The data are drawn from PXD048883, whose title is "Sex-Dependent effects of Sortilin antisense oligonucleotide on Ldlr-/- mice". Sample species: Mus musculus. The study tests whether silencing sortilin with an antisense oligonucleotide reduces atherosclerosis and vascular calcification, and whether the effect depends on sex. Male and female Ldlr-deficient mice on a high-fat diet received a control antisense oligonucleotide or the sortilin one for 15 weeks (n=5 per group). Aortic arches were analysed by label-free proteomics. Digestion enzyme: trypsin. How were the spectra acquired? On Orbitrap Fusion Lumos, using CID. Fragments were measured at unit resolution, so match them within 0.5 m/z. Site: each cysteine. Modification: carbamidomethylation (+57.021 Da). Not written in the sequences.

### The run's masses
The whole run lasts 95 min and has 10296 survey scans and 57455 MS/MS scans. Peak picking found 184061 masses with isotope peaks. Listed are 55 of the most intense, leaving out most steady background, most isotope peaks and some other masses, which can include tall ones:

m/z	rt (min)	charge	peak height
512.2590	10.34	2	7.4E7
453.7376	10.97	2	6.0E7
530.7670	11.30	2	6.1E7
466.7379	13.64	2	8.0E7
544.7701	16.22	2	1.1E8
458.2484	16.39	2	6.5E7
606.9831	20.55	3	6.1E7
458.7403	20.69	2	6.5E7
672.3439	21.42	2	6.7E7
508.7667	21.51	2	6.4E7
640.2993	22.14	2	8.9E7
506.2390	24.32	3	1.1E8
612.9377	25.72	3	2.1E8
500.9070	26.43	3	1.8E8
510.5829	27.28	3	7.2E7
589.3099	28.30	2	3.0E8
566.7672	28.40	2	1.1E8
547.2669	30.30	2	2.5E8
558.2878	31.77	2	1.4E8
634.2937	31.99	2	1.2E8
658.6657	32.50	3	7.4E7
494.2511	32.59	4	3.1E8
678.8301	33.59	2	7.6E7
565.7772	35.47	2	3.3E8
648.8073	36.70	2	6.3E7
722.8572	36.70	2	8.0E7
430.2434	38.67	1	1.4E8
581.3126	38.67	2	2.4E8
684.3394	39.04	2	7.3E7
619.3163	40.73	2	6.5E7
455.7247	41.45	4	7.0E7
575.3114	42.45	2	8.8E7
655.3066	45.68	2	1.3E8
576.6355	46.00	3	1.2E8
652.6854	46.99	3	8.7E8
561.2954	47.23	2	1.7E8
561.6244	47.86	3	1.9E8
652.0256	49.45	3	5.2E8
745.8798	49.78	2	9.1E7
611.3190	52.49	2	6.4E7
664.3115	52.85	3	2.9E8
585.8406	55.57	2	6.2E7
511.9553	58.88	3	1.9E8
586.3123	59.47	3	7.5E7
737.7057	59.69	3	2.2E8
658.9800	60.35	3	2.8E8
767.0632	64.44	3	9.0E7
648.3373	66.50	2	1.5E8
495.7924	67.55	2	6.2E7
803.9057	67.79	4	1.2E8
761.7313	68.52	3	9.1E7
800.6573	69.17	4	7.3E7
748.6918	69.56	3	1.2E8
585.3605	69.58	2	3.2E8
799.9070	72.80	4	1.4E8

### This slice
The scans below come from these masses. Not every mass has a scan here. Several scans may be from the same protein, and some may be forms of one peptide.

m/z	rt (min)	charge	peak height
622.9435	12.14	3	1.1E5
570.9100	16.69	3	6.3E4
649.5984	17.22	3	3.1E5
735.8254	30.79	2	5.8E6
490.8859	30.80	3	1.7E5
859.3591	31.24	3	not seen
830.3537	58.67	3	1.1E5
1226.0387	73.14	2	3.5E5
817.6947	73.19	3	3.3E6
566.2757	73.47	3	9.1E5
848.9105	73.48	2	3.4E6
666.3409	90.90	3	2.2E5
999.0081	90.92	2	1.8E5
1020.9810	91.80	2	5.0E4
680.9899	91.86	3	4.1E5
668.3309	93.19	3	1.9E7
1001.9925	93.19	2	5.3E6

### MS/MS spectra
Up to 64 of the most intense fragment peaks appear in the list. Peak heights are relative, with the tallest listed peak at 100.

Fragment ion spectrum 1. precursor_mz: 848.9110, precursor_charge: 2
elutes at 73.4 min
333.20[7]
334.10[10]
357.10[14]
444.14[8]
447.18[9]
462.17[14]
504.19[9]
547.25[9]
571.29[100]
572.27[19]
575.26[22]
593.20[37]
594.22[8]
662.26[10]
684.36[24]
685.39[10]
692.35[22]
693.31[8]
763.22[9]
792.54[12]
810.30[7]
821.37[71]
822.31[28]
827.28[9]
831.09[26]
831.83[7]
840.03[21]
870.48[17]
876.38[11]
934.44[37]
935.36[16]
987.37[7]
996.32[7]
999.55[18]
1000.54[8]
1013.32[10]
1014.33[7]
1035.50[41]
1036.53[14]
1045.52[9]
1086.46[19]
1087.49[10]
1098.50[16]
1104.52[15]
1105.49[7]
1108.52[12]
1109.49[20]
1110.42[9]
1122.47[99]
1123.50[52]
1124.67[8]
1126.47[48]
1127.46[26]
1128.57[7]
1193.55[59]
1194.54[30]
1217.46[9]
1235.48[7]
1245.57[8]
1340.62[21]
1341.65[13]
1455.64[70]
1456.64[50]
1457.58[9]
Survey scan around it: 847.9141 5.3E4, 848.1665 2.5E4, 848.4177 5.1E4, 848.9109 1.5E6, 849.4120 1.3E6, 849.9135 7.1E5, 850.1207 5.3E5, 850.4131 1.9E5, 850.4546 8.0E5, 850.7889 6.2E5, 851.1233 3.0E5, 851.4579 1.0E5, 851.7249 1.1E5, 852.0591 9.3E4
Labelled peaks: 333.20 = y3 +EGK, 462.17 = y4 +E, 593.20 = y5 +M, 692.35 = y6 +V, 821.37 = y7 +E, 934.44 = y8 +I, 1035.50 = y9 +T, 1122.47 = y10 +S, 1193.55 = y11 +A, 1340.62 = y12 +F, 1455.64 = y13 +D, 792.54 = y14(2+) +Q, 357.10 = b3 +LQD, 504.19 = b4 +F, 575.26 = b5 +A, 662.26 = b6 +S, 763.22 = b7 +T, 876.38 = b8 +I, 1104.52 = b10 +EV, 1235.48 = b11 +M, 444.14 = y4-18, 987.37 = b9-18, 1086.46 = b10-18, 547.25 = a5, 840.03 = parent-18(2+), 594.22 = y5+i, 693.31 = y6+i, 822.31 = y7+i, 935.36 = y8+i, 1036.53 = y9+i, 1123.50 = y10+i, 1194.54 = y11+i, 1341.65 = y12+i, 1456.64 = y13+i
Matches:
1. LQDFASTIEVMEEGK (prob. 0.99)
From: Myosin-11 (Myh11, O08638)

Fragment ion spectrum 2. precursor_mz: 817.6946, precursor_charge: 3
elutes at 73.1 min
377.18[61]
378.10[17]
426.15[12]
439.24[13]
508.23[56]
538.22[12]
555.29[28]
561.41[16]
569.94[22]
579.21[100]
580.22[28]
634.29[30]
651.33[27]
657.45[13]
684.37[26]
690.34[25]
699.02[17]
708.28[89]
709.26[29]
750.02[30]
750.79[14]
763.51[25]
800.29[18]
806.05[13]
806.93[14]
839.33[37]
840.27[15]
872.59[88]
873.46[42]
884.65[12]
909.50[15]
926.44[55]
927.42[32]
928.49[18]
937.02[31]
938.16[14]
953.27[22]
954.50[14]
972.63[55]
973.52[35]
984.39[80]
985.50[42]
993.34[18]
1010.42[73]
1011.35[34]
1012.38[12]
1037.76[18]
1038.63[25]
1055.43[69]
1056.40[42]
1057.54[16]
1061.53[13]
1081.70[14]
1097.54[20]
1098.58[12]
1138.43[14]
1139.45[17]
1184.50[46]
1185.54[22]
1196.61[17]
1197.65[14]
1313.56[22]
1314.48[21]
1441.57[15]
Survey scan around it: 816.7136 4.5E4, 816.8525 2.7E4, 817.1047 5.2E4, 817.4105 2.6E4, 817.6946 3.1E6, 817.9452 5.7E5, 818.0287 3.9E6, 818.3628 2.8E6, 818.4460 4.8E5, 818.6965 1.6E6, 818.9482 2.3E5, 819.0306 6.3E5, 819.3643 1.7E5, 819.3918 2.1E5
Labelled peaks: 377.18 = y3 +SDR, 508.23 = y4 +M, 579.21 = y5 +A, 708.28 = y6 +E, 839.33 = y7 +M, 953.27 = y8 +N, 1010.42 = y9 +G, 1138.43 = y10 +Q, 569.94 = y10(2+), 634.29 = y11(2+) +E, 699.02 = y12(2+) +E, 763.51 = y13(2+) +E, 884.65 = y15(2+) +EL, 426.15 = b4, 555.29 = b5 +E, 684.37 = b6 +E, 926.44 = b8 +EL, 1055.43 = b9 +E, 1184.50 = b10 +E, 1313.56 = b11 +E, 657.45 = b11(2+), 1441.57 = b12 +Q, 750.02 = b13(2+) +G, 806.93 = b14(2+) +N, 872.59 = b15(2+) +M, 937.02 = b16(2+) +E, 972.63 = b17(2+) +A, 1081.70 = b19(2+) +MS, 1139.45 = b20(2+) +D, 993.34 = y9-17, 538.22 = b5-17, 909.50 = b8-17, 378.10 = y3+i, 580.22 = y5+i, 709.26 = y6+i, 840.27 = y7+i, 927.42 = b8+i, 1011.35 = y9+i, 1056.40 = b9+i, 1185.54 = b10+i, 1314.48 = b11+i
Matches:
1. IAQLEEELEEEQGNMEAMSDR (prob. 0.99)
From: Myosin-11 (Myh11, O08638)

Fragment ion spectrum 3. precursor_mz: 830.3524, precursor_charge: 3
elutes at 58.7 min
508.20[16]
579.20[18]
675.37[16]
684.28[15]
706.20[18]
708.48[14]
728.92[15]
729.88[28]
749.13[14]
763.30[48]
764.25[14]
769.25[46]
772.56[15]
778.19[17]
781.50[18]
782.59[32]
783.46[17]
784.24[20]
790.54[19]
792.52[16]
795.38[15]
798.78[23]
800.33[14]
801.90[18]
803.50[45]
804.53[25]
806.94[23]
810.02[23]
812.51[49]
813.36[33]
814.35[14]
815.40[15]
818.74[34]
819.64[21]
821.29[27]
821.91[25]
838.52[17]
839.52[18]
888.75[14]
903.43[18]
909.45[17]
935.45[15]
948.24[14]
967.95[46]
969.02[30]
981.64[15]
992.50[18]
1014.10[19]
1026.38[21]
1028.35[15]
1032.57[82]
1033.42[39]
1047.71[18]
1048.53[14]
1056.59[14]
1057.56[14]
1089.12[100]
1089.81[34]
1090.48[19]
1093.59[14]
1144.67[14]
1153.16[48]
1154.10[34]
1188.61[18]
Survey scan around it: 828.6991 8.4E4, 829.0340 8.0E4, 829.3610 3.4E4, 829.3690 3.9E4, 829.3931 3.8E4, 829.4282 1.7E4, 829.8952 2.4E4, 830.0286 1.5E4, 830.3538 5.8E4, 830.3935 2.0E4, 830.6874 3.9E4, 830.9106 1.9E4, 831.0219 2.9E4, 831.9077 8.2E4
Against scan 2, the neutral mass is about 37.97 Da heavier. Shared peaks include scan 2's b6, y4 and y5. Moved by the same mass, divided by the ion's charge: scan 2's y13(2+) to 782.59, y15(2+) to 903.43.
Labelled peaks: 508.20 = y4, 579.20 = y5 +A, 1026.38 = y9, 782.59 = y13(2+), 903.43 = y15(2+) +EL, 967.95 = y16(2+) +E, 1032.57 = y17(2+) +E, 1089.12 = y18(2+) +L, 1153.16 = y19(2+) +Q, 1188.61 = y20(2+) +A, 684.28 = b6
Matches:
1. IAQLEEELEEEQGNM(+15.99)EAMSDR plus a sodium ion in place of a proton (+21.982 Da), site not determined (prob. 0.90)
From: Myosin-11 (Myh11, O08638)

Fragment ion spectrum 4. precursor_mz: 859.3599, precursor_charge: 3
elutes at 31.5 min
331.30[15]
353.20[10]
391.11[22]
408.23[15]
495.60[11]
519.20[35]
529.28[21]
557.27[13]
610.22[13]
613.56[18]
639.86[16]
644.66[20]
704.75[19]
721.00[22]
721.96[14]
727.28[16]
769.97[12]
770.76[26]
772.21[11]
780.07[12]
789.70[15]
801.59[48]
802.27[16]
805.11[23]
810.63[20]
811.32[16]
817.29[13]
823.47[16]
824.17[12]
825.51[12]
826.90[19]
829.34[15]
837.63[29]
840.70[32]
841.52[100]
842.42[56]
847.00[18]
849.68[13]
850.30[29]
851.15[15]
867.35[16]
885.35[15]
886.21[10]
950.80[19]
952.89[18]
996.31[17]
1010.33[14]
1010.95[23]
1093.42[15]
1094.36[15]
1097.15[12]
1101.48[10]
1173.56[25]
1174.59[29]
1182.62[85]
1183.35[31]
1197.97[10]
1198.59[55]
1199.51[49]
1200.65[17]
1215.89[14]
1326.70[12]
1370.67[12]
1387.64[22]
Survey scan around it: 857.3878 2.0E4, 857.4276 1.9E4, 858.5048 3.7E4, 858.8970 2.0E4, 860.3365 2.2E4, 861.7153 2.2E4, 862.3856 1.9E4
Labelled peaks: 952.89 = y17(2+), 1010.33 = y18(2+) +D, 1182.62 = y21(2+) +ENT, 557.27 = b5, 847.00 = b15(2+), 1215.89 = b22(2+), 867.35 = y8-17, 1093.42 = y10-18
Matches:
1. VIENTDGSEEEM(+15.99)DARDSDFN(+0.98)GTK (prob. 0.35)
From: Myosin-11 (Myh11, O08638), if the peptide is right

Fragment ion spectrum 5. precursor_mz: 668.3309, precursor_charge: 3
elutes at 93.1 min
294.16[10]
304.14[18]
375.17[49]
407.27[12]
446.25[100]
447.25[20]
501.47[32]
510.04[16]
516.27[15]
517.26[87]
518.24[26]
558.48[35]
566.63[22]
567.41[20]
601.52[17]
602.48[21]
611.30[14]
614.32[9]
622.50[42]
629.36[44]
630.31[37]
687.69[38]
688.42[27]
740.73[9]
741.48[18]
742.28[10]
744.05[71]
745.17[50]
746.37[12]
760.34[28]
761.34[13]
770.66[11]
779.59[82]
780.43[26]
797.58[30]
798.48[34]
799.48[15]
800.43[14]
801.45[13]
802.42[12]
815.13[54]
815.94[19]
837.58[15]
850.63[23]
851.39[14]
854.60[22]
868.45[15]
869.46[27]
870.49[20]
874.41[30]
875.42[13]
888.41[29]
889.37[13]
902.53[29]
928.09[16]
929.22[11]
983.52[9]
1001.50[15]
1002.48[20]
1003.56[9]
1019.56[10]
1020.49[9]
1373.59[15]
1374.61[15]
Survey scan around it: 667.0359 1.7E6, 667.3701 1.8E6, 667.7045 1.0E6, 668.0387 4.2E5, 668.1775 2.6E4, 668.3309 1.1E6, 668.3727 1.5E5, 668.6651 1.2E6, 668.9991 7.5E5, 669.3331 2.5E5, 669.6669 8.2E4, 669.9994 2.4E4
Labelled peaks: 304.14 = y2 +ER, 375.17 = y3 +A, 446.25 = y4 +A, 517.26 = y5 +A, 874.41 = y8 +EDL, 1002.48 = y9 +Q, 558.48 = y10(2+) +L, 622.50 = y11(2+) +Q, 1374.61 = y12 +M, 837.58 = y15(2+) +ADL, 516.27 = b5, 629.36 = b6 +L, 760.34 = b7 +M, 888.41 = b8 +Q, 1001.50 = b9 +L, 501.47 = b9(2+), 1373.59 = b12 +QED, 744.05 = b13(2+) +L, 779.59 = b14(2+) +A, 815.13 = b15(2+) +A, 850.63 = b16(2+) +A, 611.30 = b6-18, 983.52 = b9-18, 687.69 = y12(2+) or b12(2+), 447.25 = y4+i, 518.24 = y5+i, 761.34 = b7+i, 875.42 = y8+i, 889.37 = b8+i, 1003.56 = y9+i
Matches:
1. SLEADLMQLQEDLAAAER (prob. 0.99)
From: Myosin-11 (Myh11, O08638)

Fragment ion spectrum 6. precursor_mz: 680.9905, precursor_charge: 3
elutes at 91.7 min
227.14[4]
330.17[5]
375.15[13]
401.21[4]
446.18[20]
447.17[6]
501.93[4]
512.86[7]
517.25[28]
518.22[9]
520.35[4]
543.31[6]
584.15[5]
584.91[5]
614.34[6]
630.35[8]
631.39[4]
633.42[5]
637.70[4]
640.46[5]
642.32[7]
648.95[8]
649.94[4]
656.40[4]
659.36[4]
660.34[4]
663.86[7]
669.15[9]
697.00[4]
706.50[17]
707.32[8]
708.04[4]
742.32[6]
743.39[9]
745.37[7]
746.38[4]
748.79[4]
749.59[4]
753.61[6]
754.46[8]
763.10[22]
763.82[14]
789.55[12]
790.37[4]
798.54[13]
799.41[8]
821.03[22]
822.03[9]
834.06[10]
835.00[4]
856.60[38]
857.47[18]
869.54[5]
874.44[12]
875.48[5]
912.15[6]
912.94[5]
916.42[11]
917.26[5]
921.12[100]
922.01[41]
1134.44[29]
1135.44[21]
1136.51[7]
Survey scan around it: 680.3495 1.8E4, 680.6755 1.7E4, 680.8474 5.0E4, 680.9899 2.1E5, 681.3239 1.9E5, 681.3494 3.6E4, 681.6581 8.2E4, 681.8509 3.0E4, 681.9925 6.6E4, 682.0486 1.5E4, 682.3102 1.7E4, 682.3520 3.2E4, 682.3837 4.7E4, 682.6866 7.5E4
Against scan 5, this peptide measures about 37.98 Da heavier. Shared peaks include that scan's y3, y4, y5 and y8. Moved by the same mass, divided by the ion's charge: scan 5's b13(2+) to 763.10, b14(2+) to 798.54, b15(2+) to 834.06, b16(2+) to 869.54, y15(2+) to 856.60.
Labelled peaks: 375.15 = y3 +AER, 446.18 = y4 +A, 517.25 = y5 +A, 630.35 = y6 +L, 745.37 = y7 +D, 874.44 = y8 +E, 501.93 = y9(2+) +Q, 821.03 = y14(2+), 856.60 = y15(2+) +A, 921.12 = y16(2+) +E, 330.17 = b3 +SLE, 401.21 = b4 +A, 648.95 = b11(2+), 706.50 = b12(2+) +D, 763.10 = b13(2+) +L, 798.54 = b14(2+) +A, 834.06 = b15(2+) +A, 869.54 = b16(2+) +A, 743.39 = y13-18(2+), 789.55 = b14-18(2+), 447.17 = y4+i, 518.22 = y5+i, 631.39 = y6+i, 746.38 = y7+i, 875.48 = y8+i
Matches:
1. SLEADLM(+15.99)QLQEDLAAAER with a sodium ion in place of a proton (+21.982 Da); the site is not settled (prob. 0.90)
From: Myosin-11 (Myh11, O08638)

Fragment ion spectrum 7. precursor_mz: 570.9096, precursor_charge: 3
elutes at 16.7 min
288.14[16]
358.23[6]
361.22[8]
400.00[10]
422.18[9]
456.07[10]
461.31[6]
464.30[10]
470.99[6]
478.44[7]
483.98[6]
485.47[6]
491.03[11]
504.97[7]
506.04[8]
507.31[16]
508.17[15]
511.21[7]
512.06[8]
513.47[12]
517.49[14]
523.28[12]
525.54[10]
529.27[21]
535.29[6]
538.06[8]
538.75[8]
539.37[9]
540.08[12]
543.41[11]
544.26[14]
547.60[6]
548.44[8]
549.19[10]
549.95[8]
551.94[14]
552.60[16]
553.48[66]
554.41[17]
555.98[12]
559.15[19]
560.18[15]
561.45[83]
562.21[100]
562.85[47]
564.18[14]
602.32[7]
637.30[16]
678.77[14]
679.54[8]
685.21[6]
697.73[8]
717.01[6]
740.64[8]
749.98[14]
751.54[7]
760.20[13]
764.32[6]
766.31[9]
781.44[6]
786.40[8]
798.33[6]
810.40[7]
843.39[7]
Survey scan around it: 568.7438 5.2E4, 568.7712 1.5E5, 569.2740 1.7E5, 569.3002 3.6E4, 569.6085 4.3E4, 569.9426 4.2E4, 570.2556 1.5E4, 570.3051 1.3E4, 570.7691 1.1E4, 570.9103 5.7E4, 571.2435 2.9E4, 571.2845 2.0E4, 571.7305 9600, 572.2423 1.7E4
Labelled peaks: 361.22 = y3 +DAR, 637.30 = y5 +EM(+15.99), 766.31 = y6 +E, 685.21 = y12(2+), 749.98 = y13(2+) +E, 456.07 = b4, 602.32 = b11(2+), 539.37 = b5-18
Matches:
1. VIENTDGSEEEM(+15.99)DAR (prob. 0.90)
From: Myosin-11 (Myh11, O08638)

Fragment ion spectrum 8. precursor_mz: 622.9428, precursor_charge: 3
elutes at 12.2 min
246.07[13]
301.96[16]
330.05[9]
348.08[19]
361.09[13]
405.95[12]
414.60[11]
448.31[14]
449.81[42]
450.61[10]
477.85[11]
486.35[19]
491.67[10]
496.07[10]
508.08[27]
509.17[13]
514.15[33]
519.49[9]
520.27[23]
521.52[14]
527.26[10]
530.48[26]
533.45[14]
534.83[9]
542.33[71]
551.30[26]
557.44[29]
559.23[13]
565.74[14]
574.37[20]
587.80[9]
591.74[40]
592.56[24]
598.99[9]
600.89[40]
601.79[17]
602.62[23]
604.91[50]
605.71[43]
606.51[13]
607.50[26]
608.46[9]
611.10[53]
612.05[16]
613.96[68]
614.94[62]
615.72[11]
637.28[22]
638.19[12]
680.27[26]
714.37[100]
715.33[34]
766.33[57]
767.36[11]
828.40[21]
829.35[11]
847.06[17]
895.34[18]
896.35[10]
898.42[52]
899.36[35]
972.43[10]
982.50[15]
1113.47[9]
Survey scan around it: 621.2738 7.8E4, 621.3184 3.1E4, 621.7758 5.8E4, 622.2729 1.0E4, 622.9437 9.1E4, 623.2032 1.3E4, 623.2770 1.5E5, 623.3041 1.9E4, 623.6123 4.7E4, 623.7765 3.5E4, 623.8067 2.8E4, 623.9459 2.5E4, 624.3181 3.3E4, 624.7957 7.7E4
Compared with scan 7, the neutral mass is about 156.10 Da heavier. Recurring here: that scan's y3, y5 and y6. Shifted by that mass, divided by the ion's charge: that scan's b11(2+) to 680.27 (b12(2+) here).
Labelled peaks: 246.07 = y2 +AR, 361.09 = y3 +D, 508.08 = y4 +M(+15.99), 637.28 = y5 +E, 766.33 = y6 +E, 895.34 = y7 +E, 448.31 = y7(2+), 982.50 = y8 +S, 491.67 = y8(2+), 520.27 = y9(2+) +G, 828.40 = b7, 972.43 = b9 +GS, 551.30 = b10(2+) +E, 680.27 = b12(2+) +EE, 477.85 = b9-18(2+), 542.33 = b10-18(2+), 847.06 = b15(2+) or y15-18(2+), 767.36 = y6+i, 829.35 = b7+i, 896.35 = y7+i
Matches:
1. RVIENTDGSEEEM(+15.99)DAR (prob. 0.99)
From: Myosin-11 (Myh11, O08638)

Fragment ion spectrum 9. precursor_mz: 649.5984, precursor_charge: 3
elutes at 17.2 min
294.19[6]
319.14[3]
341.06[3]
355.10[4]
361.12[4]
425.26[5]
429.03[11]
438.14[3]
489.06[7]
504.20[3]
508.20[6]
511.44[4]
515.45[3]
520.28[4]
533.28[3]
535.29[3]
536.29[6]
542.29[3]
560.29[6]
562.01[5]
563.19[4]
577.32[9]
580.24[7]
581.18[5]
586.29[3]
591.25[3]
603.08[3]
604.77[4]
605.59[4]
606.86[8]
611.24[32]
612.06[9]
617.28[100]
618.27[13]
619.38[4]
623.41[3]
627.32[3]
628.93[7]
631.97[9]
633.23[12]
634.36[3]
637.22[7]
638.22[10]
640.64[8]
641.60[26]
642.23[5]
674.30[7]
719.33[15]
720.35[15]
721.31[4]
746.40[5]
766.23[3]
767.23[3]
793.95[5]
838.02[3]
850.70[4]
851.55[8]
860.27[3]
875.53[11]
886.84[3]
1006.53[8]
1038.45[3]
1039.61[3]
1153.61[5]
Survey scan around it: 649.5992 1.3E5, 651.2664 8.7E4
Labelled peaks: -
Matches: none found

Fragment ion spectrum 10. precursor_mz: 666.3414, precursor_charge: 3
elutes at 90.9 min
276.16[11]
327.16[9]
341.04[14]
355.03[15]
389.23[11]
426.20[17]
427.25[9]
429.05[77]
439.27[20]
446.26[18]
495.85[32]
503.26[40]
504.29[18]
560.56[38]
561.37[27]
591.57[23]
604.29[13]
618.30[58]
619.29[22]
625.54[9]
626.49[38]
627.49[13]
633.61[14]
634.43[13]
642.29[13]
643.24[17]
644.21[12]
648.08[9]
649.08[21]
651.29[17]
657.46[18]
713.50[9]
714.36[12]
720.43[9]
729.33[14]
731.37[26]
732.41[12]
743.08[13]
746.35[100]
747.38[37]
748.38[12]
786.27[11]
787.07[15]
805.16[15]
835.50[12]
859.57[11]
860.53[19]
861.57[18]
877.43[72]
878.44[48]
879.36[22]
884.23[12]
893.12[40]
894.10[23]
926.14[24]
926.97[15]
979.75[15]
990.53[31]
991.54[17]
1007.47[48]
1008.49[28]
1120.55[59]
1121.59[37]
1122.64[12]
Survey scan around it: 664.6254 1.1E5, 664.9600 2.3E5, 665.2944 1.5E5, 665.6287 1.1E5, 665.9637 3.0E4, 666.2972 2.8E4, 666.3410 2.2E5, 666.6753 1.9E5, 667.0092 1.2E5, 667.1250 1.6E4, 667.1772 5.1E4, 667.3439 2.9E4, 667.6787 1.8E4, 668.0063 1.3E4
Labelled peaks: 276.16 = y2 +EK, 389.23 = y3 +L, 446.26 = y4 +G, 503.26 = y5 +G, 618.30 = y6 +D, 746.35 = y7 +Q, 877.43 = y8 +M, 439.27 = y8(2+), 990.53 = y9 +L, 495.85 = y9(2+), 743.08 = y13(2+), 786.27 = y14(2+) +S, 893.12 = y16(2+) +NV, 327.16 = b3 +VLN, 426.20 = b4 +V, 731.37 = b7 +SFA, 1007.47 = b9 +FE, 1120.55 = b10 +L, 626.49 = b11(2+) +M, 805.16 = b15(2+), 926.14 = b17(2+) +LE, 729.33 = y7-17, 642.29 = b6-18, 714.36 = b7-17, 560.56 = y10(2+) or b10(2+), 619.29 = y6+i, 732.41 = b7+i, 747.38 = y7+i, 991.54 = y9+i, 1008.49 = b9+i, 1121.59 = b10+i
Matches:
1. VLNVSFAFELMQDGGLEK (prob. 0.90)
From: Alpha-parvin (Parva, Q9EPC1)

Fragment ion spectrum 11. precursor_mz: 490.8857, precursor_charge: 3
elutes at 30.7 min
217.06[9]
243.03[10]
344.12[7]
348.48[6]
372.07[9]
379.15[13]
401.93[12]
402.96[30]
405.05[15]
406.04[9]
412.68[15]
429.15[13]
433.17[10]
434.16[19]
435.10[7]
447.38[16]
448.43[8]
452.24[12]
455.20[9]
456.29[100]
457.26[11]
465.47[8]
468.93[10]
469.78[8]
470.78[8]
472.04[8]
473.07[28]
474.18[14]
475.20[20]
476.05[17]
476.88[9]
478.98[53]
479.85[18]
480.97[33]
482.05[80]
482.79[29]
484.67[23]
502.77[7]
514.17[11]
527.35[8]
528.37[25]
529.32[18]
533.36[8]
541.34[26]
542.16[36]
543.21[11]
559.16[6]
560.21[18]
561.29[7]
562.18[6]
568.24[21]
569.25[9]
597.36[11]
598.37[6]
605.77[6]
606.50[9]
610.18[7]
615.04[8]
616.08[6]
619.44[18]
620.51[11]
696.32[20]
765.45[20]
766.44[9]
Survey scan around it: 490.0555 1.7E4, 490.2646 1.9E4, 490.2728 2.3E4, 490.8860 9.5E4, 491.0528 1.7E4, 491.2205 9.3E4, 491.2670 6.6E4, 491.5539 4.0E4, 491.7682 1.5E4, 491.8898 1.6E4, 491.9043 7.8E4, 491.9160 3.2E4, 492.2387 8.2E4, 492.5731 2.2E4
Labelled peaks: 405.05 = y3 +EEK, 568.24 = y4 +Y, 696.32 = y5 +Q, 412.68 = y6(2+) +Q, 456.29 = y7(2+) +S, 541.34 = y9(2+) +GL, 605.77 = y10(2+) +E, 560.21 = b5, 452.24 = b8(2+) +SQQ, 243.03 = b2-18, 372.07 = b3-18, 429.15 = b4-18, 542.16 = b5-18, 543.21 = b5-18+i, 561.29 = b5+i, 569.25 = y4+i
Matches:
1. EMEGLSQQYEEK (prob. 0.99)
From: Myosin-11 (Myh11, O08638)

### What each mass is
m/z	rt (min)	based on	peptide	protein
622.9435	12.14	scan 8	RVIENTDGSEEEM(+15.99)DAR	Myh11
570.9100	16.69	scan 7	VIENTDGSEEEM(+15.99)DAR	Myh11
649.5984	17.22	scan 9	unlabelled	-
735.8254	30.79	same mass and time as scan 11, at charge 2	EMEGLSQQYEEK	Myh11
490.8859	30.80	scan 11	EMEGLSQQYEEK	Myh11
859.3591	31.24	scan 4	VIENTDGSEEEM(+15.99)DARDSDFN(+0.98)GTK (only a guess)	Myh11, if the peptide is right
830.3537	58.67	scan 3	IAQLEEELEEEQGNM(+15.99)EAMSDR with a sodium ion in place of a proton (+21.982 Da) (unlocalised)	Myh11
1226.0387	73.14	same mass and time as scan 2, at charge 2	IAQLEEELEEEQGNMEAMSDR	Myh11
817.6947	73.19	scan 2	IAQLEEELEEEQGNMEAMSDR	Myh11
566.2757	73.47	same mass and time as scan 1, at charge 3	LQDFASTIEVMEEGK	Myh11
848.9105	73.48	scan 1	LQDFASTIEVMEEGK	Myh11
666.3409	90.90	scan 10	VLNVSFAFELMQDGGLEK	Parva
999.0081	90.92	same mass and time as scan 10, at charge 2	VLNVSFAFELMQDGGLEK	Parva
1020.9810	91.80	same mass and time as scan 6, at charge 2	SLEADLM(+15.99)QLQEDLAAAER, carrying a sodium ion in place of a proton (+21.982 Da) at an undetermined site	Myh11
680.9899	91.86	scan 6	SLEADLM(+15.99)QLQEDLAAAER and a sodium ion in place of a proton (+21.982 Da), position not fixed by the fragments	Myh11
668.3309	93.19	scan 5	SLEADLMQLQEDLAAAER	Myh11
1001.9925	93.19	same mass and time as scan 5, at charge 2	SLEADLMQLQEDLAAAER	Myh11

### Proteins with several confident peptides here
- Scans 1, 2, 3, 5, 6, 7, 8 and 11: 6 peptides of Myosin-11 (Myh11, O08638). These scans cover residues 1380-1394, 1400-1411, 1684-1701, 1738-1758 and 1946-1961 of its 1972 residues. Scan 4 may belong here too.